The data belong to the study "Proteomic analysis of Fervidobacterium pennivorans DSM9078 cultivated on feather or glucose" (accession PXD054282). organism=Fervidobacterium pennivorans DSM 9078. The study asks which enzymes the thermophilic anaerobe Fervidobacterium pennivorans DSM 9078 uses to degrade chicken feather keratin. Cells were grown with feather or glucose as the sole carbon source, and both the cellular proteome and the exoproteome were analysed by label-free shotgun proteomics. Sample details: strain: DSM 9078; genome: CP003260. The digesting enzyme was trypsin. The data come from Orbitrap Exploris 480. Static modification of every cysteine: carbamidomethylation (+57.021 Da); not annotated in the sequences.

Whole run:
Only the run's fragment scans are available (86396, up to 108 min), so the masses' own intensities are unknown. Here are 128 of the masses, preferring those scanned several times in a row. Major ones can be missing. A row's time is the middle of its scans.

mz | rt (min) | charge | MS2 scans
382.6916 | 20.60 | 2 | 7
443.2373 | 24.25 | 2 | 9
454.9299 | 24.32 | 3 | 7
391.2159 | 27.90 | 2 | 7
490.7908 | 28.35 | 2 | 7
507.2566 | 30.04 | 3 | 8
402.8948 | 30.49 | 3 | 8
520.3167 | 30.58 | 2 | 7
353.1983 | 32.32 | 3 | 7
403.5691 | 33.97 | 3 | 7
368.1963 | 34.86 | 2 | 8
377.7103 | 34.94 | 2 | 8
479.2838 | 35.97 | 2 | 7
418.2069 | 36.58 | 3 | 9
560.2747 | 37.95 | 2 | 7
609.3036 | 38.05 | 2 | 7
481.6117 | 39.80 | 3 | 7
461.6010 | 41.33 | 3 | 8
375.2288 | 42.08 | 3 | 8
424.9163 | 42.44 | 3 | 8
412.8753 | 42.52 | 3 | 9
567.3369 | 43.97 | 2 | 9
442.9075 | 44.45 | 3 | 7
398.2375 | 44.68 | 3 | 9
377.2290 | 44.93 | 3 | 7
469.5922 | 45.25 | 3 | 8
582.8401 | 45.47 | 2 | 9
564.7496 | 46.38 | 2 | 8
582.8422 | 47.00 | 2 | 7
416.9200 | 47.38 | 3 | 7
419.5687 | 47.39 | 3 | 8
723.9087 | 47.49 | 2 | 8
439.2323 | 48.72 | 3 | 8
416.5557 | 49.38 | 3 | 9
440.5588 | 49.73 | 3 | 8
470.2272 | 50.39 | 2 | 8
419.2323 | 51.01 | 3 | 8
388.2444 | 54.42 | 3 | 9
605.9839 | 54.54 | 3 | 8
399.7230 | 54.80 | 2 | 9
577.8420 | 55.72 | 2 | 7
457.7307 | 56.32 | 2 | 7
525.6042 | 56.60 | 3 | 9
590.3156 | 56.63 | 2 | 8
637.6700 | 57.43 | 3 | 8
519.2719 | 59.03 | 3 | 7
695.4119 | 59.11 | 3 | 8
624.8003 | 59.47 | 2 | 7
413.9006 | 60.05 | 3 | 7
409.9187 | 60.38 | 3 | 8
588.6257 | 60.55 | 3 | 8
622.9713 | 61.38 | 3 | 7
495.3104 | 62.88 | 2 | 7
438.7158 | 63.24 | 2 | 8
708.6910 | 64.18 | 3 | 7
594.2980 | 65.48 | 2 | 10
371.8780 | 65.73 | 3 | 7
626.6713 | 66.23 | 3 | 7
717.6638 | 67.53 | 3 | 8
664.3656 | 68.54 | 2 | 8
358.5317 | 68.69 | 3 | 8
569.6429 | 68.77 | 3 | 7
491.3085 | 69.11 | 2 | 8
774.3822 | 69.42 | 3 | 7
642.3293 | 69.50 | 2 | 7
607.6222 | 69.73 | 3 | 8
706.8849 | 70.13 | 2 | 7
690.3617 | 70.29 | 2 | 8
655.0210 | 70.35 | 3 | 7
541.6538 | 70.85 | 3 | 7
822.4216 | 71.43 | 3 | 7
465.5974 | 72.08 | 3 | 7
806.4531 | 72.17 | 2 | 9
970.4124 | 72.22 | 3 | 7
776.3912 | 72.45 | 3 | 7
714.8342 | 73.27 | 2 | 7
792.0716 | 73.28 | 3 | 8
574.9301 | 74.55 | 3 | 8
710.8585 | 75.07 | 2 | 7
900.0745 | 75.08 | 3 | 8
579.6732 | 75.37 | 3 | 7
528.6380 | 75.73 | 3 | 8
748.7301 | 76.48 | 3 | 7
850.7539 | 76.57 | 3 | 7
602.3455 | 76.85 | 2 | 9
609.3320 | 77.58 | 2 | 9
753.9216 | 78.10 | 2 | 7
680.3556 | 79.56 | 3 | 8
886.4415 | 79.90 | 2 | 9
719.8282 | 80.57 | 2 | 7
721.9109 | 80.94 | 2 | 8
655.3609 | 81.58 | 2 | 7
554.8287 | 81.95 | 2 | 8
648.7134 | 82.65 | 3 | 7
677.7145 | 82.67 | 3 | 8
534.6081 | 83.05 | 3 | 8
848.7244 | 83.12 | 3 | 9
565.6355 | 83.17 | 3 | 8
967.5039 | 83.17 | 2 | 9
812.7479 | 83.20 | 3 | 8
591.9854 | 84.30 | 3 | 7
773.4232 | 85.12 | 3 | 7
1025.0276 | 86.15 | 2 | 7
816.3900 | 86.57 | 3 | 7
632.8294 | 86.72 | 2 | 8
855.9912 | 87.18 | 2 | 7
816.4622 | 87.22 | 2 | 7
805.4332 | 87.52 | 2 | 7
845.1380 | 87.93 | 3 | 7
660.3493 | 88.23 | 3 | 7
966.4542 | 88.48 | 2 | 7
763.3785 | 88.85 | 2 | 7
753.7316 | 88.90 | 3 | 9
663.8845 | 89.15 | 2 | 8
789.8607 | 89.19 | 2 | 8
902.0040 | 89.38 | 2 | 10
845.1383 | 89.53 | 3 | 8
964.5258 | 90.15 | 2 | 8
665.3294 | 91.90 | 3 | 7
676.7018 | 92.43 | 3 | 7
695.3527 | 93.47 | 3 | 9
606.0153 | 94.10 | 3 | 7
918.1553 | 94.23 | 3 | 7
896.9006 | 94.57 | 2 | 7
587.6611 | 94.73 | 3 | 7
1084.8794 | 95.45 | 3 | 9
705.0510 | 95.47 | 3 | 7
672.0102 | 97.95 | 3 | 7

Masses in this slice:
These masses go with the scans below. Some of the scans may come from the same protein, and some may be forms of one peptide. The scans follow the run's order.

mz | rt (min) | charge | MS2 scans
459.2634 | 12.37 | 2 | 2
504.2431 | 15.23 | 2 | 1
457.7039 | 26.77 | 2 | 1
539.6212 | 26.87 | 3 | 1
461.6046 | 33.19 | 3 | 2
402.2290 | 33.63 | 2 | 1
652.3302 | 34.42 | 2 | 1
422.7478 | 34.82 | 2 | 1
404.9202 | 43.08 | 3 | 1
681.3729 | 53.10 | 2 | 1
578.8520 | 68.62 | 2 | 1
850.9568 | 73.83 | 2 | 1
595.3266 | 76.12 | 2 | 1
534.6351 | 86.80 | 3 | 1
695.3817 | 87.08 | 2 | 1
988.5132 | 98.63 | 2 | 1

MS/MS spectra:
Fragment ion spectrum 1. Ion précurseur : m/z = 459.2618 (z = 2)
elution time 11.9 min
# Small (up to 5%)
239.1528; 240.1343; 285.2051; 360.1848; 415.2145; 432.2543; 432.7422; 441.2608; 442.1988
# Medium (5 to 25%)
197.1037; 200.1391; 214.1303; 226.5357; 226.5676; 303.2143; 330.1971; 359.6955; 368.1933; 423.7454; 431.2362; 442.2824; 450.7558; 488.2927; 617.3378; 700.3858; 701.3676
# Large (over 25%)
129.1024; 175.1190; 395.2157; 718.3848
Putative IDs:
1. AKTEGQKR [probable, 95%]
Protein: PhoH-like protein (Ferpe_1096, H9UCF8)
Peak assignments: y1 (175.12), y2 (303.21), y4 (488.29), y5 (617.34), y6 (718.38), y6^2 (359.70), y7^2 (423.75), b2 (200.14), y2-18 (285.21)

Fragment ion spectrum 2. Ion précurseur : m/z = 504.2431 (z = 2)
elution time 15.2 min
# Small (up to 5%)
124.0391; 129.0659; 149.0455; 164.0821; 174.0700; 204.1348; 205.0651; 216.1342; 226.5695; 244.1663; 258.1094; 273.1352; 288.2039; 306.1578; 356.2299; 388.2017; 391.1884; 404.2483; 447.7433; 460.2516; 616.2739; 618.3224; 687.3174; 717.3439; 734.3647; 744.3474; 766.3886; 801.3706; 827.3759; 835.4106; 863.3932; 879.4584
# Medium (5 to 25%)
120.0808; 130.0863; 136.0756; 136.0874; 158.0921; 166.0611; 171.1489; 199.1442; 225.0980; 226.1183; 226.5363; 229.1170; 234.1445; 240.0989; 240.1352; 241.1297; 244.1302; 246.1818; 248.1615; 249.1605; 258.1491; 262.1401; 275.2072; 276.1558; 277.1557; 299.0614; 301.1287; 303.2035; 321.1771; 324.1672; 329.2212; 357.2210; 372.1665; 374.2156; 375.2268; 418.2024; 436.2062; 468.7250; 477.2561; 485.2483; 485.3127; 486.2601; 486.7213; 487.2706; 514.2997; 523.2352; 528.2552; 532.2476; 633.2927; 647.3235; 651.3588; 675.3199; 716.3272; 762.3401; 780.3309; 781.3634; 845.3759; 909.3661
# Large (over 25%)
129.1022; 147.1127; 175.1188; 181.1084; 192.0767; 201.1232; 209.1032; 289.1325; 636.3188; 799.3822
Putative IDs:
1. AHYLSDSSK [confident, 99%]
Protein: Probable 2-phosphosulfolactate phosphatase (comB, H9UAX1)
Peak assignments: y1 (147.11), y2 (234.14), y3 (321.18), y4 (436.21), y5 (523.24), y6 (636.32), y7 (799.38), y8^2 (468.73), b2 (209.10), b3 (372.17), b4 (485.25), y1-18 (129.10), y1-17 (130.09), y2-18 (216.13), y7-18^2 (391.19), a2 (181.11), imm Y (136.08)

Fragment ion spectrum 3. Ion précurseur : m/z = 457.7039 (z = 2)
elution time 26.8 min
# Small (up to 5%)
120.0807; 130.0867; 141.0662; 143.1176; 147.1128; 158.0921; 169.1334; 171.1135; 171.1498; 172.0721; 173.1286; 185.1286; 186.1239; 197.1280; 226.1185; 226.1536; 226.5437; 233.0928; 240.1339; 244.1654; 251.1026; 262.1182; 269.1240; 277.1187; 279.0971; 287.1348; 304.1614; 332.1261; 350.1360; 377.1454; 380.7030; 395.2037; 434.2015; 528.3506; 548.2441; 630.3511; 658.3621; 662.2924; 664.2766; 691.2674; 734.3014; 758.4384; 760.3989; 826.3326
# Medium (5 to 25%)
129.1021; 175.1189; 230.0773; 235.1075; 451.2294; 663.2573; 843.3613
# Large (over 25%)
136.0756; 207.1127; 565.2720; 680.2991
Putative IDs:
1. AYDNFER [confident, 99%]
Protein: PhoH-like protein (Ferpe_1096, H9UCF8)
Peak assignments: y1 (175.12), y2 (304.16), y3 (451.23), y4 (565.27), y5 (680.30), y6 (843.36), b2 (235.11), b3 (350.14), y1-17 (158.09), y2-17 (287.13), y3-17 (434.20), y4-17 (548.24), y5-18 (662.29), y6-17 (826.33), b3-18 (332.13), a2 (207.11), int DN (230.08), int YD-28 (251.10), int NF (262.12), int FE (277.12), int YD (279.10), int DNF (377.15), imm F (120.08), imm Y (136.08)

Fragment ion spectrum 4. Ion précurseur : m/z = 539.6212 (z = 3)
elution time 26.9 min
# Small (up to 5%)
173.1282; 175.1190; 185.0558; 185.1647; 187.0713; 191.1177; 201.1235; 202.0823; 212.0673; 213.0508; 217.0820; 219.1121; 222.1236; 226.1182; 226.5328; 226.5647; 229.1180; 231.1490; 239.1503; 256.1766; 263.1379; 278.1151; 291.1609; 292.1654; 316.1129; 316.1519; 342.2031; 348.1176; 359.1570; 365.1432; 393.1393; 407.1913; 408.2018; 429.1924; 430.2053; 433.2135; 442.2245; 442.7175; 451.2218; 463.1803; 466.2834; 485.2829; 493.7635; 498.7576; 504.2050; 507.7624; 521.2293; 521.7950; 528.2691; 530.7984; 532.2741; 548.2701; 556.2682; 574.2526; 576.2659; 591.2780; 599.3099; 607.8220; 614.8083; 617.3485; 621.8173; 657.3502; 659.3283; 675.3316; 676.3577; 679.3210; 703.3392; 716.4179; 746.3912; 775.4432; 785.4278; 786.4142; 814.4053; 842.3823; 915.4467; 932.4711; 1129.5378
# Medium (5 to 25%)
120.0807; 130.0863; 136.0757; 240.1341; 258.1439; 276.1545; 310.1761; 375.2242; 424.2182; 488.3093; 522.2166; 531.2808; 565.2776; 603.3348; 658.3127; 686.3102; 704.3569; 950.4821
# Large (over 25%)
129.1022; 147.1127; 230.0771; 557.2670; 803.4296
Putative IDs:
1. VRGEDEKSLDIVEK [confident, 99%]
Protein: PhoH-like protein (Ferpe_1096, H9UCF8)
Peak assignments: y1 (147.11), y2 (276.15), y3 (375.22), y4 (488.31), y5 (603.33), y6 (716.42), y9^2 (530.80), b2 (256.18), b5 (557.27), b6 (686.31), b7 (814.41), b8^2 (451.22), b9^2 (507.76), b10 (1129.54), b10^2 (565.28), b11^2 (621.82), y1-18 (129.10), y1-17 (130.09), y2-18 (258.14), y9-18^2 (521.80), b2-17 (239.15), b2-17^2 (120.08), b9-18^2 (498.76), b10-18^2 (556.27), a6 (658.31), a7 (786.41), int SLD (316.15), int LDI (342.20)

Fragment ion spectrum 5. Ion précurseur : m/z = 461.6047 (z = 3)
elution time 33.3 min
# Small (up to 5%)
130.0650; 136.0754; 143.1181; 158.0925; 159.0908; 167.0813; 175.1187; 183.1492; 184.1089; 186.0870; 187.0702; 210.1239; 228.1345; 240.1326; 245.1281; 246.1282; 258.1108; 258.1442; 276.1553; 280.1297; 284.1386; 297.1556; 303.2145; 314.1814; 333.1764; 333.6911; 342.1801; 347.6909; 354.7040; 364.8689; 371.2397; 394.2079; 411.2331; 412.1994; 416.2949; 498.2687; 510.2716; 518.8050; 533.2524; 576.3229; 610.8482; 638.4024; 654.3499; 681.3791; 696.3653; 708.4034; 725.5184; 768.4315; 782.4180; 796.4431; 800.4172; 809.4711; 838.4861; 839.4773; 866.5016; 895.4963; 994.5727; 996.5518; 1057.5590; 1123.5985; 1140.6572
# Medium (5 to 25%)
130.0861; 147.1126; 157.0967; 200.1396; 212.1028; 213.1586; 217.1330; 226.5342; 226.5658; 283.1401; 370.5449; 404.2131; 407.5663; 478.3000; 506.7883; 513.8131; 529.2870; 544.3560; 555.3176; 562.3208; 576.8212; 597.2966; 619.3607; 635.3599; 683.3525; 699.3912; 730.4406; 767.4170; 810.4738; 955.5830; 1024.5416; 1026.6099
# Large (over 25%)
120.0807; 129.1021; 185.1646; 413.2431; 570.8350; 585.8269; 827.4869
Putative IDs:
1. IVLTRPAVEAGEK [confident, 99%]
Protein: PhoH-like protein (Ferpe_1096, H9UCF8)
Peak assignments: y1 (147.11), y2 (276.16), y3 (333.18), y4 (404.21), y5 (533.25), y8 (800.42), y10 (1057.56), y10^2 (529.29), y11^2 (585.83), y12^2 (635.36), b2 (213.16), y1-18 (129.10), y1-17 (130.09), y2-18 (258.14), y11-18^2 (576.82), a2 (185.16)
Looks chimeric with: FPNAKPWQIRK, charge 3, m/z 462.27; its peaks: b2 (245.13), y2 (303.21), y3 (416.29), y4 (544.36), y6 (827.49), y7 (955.58), y9 (1140.66)

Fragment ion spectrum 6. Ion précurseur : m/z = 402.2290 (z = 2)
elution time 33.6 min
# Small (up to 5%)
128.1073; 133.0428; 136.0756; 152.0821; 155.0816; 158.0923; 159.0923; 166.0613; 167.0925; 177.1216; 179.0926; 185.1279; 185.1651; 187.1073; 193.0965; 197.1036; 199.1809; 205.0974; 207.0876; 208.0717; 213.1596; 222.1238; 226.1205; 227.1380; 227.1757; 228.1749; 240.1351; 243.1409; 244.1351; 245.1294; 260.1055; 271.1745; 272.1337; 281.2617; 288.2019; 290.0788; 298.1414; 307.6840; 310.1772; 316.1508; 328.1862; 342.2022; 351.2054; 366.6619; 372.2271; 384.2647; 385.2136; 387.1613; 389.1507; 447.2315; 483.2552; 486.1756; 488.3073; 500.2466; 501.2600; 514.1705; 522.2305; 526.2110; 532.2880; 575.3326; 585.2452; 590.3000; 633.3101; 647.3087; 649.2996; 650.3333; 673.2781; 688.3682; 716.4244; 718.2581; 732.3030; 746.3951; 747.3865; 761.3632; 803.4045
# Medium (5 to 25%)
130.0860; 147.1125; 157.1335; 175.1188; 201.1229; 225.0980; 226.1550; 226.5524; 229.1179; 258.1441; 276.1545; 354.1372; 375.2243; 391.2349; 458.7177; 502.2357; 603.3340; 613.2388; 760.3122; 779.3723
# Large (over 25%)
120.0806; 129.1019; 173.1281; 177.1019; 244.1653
Compared with scan 4, the neutral mass is about 813.40 Da lighter. Recurring here: scan 4's y1, y2, y3, y4, y5 and y6.
Putative IDs:
1. SLDIVEK [confident, 99%]
Protein: PhoH-like protein (Ferpe_1096, H9UCF8)
Peak assignments: y1 (147.11), y2 (276.15), y3 (375.22), y4 (488.31), y5 (603.33), y6 (716.42), b2 (201.12), b3 (316.15), y1-18 (129.10), y1-17 (130.09), y2-18 (258.14), b3-18 (298.14), a2 (173.13), int DIV (328.19), int LDI (342.20)
Looks chimeric with: GFSHECVFPK, charge 3, m/z 403.19; its peaks: b2 (205.10), y2 (244.17), y3 (391.23), y5 (650.33), b6 (718.26), y6 (779.37)

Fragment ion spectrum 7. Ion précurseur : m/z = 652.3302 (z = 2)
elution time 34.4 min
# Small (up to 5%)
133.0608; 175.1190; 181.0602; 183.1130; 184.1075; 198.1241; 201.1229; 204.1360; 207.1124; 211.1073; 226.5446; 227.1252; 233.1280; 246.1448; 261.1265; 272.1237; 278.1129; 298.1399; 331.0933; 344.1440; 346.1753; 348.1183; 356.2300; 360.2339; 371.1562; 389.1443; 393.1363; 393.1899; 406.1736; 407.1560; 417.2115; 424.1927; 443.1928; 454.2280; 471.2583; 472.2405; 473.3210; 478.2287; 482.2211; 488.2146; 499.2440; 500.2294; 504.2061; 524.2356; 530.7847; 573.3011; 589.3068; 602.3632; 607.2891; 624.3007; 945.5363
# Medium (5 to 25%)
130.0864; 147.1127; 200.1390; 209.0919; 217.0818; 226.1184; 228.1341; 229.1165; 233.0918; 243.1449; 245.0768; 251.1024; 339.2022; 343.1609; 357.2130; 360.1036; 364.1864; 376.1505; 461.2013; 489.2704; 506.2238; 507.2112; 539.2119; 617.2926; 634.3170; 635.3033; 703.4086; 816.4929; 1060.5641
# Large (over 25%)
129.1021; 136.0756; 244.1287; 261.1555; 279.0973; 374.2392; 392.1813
Putative IDs: not identified

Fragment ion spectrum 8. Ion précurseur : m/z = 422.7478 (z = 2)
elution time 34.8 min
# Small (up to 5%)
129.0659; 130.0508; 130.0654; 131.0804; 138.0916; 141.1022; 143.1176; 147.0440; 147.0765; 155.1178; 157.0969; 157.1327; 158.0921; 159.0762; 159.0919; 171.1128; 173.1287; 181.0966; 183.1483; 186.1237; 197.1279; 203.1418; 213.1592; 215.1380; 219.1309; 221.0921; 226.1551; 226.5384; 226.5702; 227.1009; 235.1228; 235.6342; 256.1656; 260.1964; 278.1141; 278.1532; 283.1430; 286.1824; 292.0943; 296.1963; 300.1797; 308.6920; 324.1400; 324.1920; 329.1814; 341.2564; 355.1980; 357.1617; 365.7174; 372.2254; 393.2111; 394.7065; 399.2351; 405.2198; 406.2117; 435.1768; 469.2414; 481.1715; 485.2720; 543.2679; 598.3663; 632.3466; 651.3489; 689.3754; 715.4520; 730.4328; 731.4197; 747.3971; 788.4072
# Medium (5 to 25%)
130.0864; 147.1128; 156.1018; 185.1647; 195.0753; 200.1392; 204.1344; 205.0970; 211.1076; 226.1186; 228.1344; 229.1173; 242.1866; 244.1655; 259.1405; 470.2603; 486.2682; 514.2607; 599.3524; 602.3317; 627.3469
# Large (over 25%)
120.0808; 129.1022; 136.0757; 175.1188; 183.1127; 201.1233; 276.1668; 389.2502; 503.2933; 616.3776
Putative IDs:
1. EVINITR [confident, 99%]
Protein: PhoH-like protein (Ferpe_1096, H9UCF8)
Peak assignments: y1 (175.12), y2 (276.17), y3 (389.25), y4 (503.29), y5 (616.38), y5^2 (308.69), y6 (715.45), b2 (229.12), y1-17 (158.09), y2-17 (259.14), y3-17 (372.23), y4-17 (486.27), y5-18 (598.37), y5-17 (599.35), y5-17^2 (300.18), b2-18 (211.11), b3-18 (324.19), a2 (201.12), int VI-28 (185.16), int IT-18 (197.13), int IN-28 (200.14), int VI (213.16), int IT (215.14), int IN (228.13), int NIT (329.18)

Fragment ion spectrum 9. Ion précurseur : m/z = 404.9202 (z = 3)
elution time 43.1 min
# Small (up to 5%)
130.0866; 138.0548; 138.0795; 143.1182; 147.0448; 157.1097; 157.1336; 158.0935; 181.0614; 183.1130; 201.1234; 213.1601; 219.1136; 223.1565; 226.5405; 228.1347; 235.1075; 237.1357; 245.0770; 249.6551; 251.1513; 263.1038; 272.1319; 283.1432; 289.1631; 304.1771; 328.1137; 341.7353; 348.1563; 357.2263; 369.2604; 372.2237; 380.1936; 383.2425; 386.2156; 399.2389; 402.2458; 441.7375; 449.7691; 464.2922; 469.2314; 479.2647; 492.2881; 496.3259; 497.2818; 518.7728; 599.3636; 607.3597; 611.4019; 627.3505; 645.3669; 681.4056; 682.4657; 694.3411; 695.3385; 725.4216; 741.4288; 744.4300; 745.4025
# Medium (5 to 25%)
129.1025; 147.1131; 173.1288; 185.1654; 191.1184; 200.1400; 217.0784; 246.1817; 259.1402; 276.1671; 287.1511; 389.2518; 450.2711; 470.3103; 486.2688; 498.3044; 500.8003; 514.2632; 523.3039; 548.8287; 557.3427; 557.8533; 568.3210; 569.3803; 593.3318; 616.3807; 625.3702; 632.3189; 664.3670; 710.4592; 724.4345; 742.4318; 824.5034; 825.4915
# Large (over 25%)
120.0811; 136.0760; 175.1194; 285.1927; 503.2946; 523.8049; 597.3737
Against scan 8, this peptide measures about 368.26 Da heavier. The peaks in common include that scan's y1, y2, y3, y4 and y5. Moved by the same mass: scan 8's b2 to 597.37 (b5 here).
Putative IDs:
1. VLREVINITR [confident, 99%]
Protein: PhoH-like protein (Ferpe_1096, H9UCF8)
Peak assignments: y1 (175.12), y2 (276.17), y3 (389.25), y4 (503.29), y5 (616.38), y8^2 (500.80), y9^2 (557.34), b2 (213.16), b3 (369.26), b4 (498.30), b4^2 (249.66), b5 (597.37), b6 (710.46), b7 (824.50), y1-18 (157.11), y1-17 (158.09), y2-17 (259.14), y3-17 (372.22), y4-17 (486.27), y8-17^2 (492.29), y9-17^2 (548.83), a2 (185.17), a4 (470.31), a5 (569.38), a6 (682.47), int LRE (399.24)

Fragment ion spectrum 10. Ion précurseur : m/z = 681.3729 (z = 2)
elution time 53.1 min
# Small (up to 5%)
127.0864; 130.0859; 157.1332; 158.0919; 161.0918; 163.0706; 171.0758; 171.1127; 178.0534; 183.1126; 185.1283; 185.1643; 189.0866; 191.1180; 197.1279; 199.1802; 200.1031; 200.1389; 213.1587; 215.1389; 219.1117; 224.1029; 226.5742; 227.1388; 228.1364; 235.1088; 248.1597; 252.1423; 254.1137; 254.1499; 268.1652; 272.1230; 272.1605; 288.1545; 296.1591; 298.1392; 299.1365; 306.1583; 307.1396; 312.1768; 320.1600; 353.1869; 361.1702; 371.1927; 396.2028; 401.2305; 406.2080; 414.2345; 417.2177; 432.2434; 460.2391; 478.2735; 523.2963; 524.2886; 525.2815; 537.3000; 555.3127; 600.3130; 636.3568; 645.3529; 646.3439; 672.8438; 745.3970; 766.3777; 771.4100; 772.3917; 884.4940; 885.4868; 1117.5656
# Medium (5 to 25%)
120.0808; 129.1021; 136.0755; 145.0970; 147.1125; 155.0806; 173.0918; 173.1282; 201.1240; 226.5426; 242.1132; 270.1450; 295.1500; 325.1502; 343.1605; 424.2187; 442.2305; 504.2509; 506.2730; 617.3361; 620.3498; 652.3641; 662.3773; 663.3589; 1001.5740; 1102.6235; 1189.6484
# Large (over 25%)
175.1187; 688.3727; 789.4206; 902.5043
Putative IDs:
1. ATSTVITALSNGAR [confident, 99%]
Protein: Probable 2-phosphosulfolactate phosphatase (comB, H9UAX1)
Peak assignments: y1 (175.12), y4 (417.22), y5 (504.25), y6 (617.34), y7 (688.37), y8 (789.42), y9 (902.50), y10 (1001.57), y11 (1102.62), y12 (1189.65), b2 (173.09), b4 (361.17), b5 (460.24), y1-17 (158.09), y6-17 (600.31), y8-18 (771.41), y8-17 (772.39), y9-18 (884.49), b2-18 (155.08), b3-18 (242.11), b4-18 (343.16), b5-18 (442.23), b6-18 (555.31), a2 (145.10), a5 (432.24), int AL-28 (157.13), int TS-28 (161.09), int TS-18 (171.08), int TV-28 (173.13), int TV-18 (183.11), int AL (185.13), int VI-28 (185.16), int TS (189.09), int IT-18 (197.13), int TV (201.12), int VI (213.16), int IT (215.14), int ALS-18 (254.15), int STV-18 (270.15), int ALS (272.16), int STV (288.15)

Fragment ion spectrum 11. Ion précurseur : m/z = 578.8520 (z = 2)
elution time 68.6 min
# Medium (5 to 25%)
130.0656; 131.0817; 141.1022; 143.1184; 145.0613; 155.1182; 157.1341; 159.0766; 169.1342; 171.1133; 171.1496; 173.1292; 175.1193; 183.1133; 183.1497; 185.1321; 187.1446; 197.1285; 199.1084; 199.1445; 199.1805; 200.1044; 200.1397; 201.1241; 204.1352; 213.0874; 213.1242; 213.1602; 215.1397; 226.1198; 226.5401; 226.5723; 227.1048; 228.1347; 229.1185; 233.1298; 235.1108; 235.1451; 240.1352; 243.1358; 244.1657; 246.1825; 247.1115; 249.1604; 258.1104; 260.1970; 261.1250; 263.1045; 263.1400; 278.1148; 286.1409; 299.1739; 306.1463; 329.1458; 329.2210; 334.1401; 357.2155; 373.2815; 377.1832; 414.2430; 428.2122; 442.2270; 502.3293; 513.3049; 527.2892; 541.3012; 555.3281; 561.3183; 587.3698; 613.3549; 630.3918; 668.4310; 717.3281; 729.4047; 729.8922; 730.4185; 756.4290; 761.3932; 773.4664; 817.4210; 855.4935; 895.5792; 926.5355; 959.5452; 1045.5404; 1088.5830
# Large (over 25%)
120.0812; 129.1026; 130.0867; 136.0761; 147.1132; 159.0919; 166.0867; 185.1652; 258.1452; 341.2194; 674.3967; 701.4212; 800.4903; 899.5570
Putative IDs:
1. SGLVVAQEILK [confident, 99%]
Protein: PhoH-like protein (Ferpe_1096, H9UCF8)
Peak assignments: y1 (147.11), y2 (260.20), y3 (373.28), y4 (502.33), y6 (701.42), y7 (800.49), y8 (899.56), b2 (145.06), b3 (258.15), b4 (357.22), y1-18 (129.10), y1-17 (130.09), y5-17 (613.35), b3-18 (240.14), a4 (329.22), int VAQ (299.17), int AQE (329.15), int VAQE (428.21)
Looks chimeric with: VM[Oxidation]LGDIEWVSGQVKR, charge 3, m/z 578.31; its peaks: y1 (175.12), b2 (247.11), y6 (674.40), y7 (773.47), y8 (959.55), y9 (1088.58)

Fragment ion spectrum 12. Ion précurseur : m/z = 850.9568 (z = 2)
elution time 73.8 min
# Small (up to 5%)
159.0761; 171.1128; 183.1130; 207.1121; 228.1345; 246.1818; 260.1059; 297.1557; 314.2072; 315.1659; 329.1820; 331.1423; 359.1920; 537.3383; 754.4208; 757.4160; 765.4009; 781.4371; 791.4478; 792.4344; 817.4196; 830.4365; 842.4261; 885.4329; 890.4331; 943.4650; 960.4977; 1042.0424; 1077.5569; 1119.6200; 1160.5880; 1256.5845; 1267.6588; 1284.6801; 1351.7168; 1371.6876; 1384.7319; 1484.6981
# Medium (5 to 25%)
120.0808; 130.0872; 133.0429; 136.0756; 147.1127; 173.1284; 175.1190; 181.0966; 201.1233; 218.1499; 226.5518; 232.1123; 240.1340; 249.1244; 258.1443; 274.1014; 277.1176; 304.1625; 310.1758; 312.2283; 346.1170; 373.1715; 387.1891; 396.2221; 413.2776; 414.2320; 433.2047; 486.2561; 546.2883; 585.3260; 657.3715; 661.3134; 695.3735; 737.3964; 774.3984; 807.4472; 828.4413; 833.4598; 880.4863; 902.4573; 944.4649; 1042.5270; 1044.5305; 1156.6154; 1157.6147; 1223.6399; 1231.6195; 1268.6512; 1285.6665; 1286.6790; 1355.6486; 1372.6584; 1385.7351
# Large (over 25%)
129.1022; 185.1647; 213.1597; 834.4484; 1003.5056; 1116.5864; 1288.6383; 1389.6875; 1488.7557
Putative IDs:
1. VIVTGDITQIDIEER [confident, 99%]
Protein: PhoH-like protein (Ferpe_1096, H9UCF8)
Peak assignments: y1 (175.12), y2 (304.16), y3 (433.20), y4 (546.29), y5 (661.31), y6 (774.40), y7 (902.46), y8 (1003.51), y9 (1116.59), y10 (1231.62), y11 (1288.64), y12 (1389.69), y13 (1488.76), b2 (213.16), b3 (312.23), b4 (413.28), b6 (585.33), y7-17 (885.43), y12-18 (1371.69), y12-17 (1372.66), a2 (185.16), int TG (159.08), int VT-28 (173.13), int VT-18 (183.11), int VT (201.12), int VTG-18 (240.13), int VTG (258.14), int TGD (274.10), int IVT (314.21), int VTGD (373.17), int TGDI (387.19)

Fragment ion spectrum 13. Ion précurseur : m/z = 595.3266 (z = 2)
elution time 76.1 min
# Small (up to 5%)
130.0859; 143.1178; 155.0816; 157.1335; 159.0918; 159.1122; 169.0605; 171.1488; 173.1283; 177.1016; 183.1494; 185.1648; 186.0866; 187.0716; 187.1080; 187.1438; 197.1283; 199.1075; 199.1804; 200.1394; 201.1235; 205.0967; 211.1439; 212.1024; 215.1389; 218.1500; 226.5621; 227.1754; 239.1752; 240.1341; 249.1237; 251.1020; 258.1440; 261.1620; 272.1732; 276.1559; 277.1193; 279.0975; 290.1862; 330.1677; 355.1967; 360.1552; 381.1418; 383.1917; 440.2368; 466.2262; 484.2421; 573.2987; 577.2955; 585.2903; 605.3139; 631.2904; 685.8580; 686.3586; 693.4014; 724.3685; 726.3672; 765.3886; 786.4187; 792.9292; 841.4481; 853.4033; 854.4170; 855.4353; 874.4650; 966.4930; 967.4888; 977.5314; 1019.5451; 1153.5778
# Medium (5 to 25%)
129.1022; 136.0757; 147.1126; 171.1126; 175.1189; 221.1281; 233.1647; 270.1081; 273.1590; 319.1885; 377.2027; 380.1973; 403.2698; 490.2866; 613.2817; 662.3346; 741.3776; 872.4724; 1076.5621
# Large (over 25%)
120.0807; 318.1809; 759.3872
Putative IDs:
1. LGFLPGDLTEK [confident, 99%]
Protein: PhoH-like protein (Ferpe_1096, H9UCF8)
Peak assignments: y1 (147.11), y2 (276.16), y3 (377.20), y4 (490.29), y5 (605.31), y6 (662.33), y7 (759.39), y7^2 (380.20), y8 (872.47), y9 (1019.55), y10 (1076.56), b2 (171.11), b3 (318.18), y1-18 (129.10), y1-17 (130.09), y2-18 (258.14), y7-18 (741.38), a2 (143.12), a3 (290.19), int PG (155.08), int GF-28 (177.10), int LP-28 (183.15), int LT-28 (187.14), int LT-18 (197.13), int GF (205.10), int LP (211.14), int LT (215.14), int PGD (270.11), int DLT (330.17), int LPGD (383.19), int PGDLT (484.24), int PGDLTE (613.28), imm F (120.08)

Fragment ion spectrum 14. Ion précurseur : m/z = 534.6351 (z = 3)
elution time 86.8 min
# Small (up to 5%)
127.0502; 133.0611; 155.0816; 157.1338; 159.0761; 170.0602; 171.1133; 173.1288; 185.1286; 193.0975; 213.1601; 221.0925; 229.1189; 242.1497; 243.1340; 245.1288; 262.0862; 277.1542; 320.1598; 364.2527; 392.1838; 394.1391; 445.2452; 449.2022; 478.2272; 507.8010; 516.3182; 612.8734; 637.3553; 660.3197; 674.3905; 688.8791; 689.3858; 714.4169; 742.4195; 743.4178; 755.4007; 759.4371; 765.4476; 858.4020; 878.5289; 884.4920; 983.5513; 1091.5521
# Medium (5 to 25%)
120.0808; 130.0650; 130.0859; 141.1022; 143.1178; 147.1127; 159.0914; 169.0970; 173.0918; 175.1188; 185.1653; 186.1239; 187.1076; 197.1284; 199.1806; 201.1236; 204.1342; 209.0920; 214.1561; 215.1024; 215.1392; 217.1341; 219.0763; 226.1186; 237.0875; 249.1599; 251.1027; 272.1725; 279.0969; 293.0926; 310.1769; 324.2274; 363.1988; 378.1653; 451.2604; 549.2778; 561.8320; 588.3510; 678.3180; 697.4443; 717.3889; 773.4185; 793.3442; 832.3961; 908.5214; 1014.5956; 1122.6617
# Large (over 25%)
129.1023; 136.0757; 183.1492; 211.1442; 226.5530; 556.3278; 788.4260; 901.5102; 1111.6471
Putative IDs:
1. VDYIPILAELRDGK [confident, 99%]
Protein: Probable 2-phosphosulfolactate phosphatase (comB, H9UAX1)
Peak assignments: y1 (147.11), y2 (204.13), y5 (588.35), y6 (717.39), y7 (788.43), y8 (901.51), y8^2 (451.26), y9 (1014.60), y9^2 (507.80), y10 (1111.65), y10^2 (556.33), y11^2 (612.87), b2 (215.10), b3 (378.17), y1-18 (129.10), y1-17 (130.09), y2-18 (186.12), y8-17 (884.49), a2 (187.11), int IPI (324.23), int DYI (392.18), imm Y (136.08)

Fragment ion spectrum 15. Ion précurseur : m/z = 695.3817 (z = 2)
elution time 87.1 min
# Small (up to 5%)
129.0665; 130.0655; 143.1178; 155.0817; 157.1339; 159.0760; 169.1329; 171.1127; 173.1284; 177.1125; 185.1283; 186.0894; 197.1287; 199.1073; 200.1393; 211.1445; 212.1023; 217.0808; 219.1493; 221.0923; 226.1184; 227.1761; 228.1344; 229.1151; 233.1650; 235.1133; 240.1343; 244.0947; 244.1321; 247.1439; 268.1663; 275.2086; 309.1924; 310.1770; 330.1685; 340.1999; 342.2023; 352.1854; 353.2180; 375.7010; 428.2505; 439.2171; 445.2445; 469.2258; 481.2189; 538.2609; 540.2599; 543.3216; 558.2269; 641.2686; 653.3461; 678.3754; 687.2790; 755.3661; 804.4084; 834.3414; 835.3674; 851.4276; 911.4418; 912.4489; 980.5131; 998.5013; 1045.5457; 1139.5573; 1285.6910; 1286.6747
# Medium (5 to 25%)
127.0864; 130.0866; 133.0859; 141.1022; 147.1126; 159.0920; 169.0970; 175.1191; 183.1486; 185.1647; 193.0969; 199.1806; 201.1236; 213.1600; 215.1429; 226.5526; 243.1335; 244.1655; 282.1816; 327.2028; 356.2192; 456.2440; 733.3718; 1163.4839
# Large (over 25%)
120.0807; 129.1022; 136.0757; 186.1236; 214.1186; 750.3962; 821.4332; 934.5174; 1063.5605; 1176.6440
Putative IDs:
1. NVIEIAPLAYMR [confident, 99%]
Protein: PhoH-like protein (Ferpe_1096, H9UCF8)
Peak assignments: y1 (175.12), y3 (469.23), y4 (540.26), y5 (653.35), y6 (750.40), y6^2 (375.70), y7 (821.43), y8 (934.52), y9 (1063.56), y10 (1176.64), b2 (214.12), b3 (327.20), b4 (456.24), y6-17 (733.37), y7-17 (804.41), y9-18 (1045.55), b3-18 (309.19), b3-17 (310.18), b4-17 (439.22), a2 (186.12), a4 (428.25), int AP-28 (141.10), int IA-28 (157.13), int AP (169.10), int PL-28 (183.15), int IA (185.13), int VI-28 (185.16), int PL (211.14), int VI (213.16), int IE (243.13), int IAP (282.18), int VIE (342.20), int APLA (353.22), int IEI (356.22), int PLAY (445.24), imm Y (136.08)

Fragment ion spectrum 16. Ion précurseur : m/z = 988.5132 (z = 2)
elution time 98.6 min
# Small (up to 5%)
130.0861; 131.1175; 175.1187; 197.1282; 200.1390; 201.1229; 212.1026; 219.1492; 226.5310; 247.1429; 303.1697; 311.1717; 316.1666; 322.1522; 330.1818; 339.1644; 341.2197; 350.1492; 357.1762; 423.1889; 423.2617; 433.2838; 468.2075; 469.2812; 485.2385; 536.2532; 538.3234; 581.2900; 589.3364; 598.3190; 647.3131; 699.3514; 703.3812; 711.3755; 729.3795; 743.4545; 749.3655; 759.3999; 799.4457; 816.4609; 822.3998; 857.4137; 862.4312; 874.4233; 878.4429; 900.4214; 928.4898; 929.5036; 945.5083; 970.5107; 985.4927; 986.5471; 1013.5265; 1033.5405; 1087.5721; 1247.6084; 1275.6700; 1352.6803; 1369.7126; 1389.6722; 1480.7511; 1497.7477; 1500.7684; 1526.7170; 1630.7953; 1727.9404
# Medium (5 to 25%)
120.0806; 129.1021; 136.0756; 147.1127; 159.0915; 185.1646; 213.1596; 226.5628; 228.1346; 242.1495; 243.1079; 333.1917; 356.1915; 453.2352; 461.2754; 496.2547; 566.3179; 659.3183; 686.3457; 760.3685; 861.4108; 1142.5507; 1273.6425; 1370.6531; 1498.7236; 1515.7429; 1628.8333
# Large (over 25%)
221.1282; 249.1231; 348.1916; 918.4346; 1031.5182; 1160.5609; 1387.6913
Putative IDs: unknown

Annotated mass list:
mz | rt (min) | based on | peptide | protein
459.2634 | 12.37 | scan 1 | AKTEGQKR | PhoH-like protein (H9UCF8)
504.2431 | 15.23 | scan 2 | AHYLSDSSK | comB
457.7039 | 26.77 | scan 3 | AYDNFER | PhoH-like protein (H9UCF8)
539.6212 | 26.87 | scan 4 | VRGEDEKSLDIVEK | PhoH-like protein (H9UCF8)
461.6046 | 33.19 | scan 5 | IVLTRPAVEAGEK | PhoH-like protein (H9UCF8)
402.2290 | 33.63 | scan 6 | SLDIVEK | PhoH-like protein (H9UCF8)
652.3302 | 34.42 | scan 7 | not assigned | -
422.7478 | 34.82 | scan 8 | EVINITR | PhoH-like protein (H9UCF8)
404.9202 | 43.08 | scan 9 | VLREVINITR | PhoH-like protein (H9UCF8)
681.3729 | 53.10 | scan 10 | ATSTVITALSNGAR | comB
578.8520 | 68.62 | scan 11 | SGLVVAQEILK | PhoH-like protein (H9UCF8)
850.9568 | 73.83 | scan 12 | VIVTGDITQIDIEER | PhoH-like protein (H9UCF8)
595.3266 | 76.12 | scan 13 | LGFLPGDLTEK | PhoH-like protein (H9UCF8)
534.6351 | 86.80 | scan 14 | VDYIPILAELRDGK | comB
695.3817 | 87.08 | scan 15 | NVIEIAPLAYMR | PhoH-like protein (H9UCF8)
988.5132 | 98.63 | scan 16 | not assigned | -

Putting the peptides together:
- Scans 1, 3, 4, 5, 6, 8, 9, 11, 12, 13 and 15: 11 peptides of PhoH-like protein (Ferpe_1096, H9UCF8). These scans cover residues 45-68, 104-111, 152-175, 203-214, 249-274 and 301-307 of its 321 residues.
- Scans 2, 10 and 14: 3 peptides of Probable 2-phosphosulfolactate phosphatase (comB, H9UAX1). These scans cover residues 37-50, 180-188 and 225-238 of its 258 residues.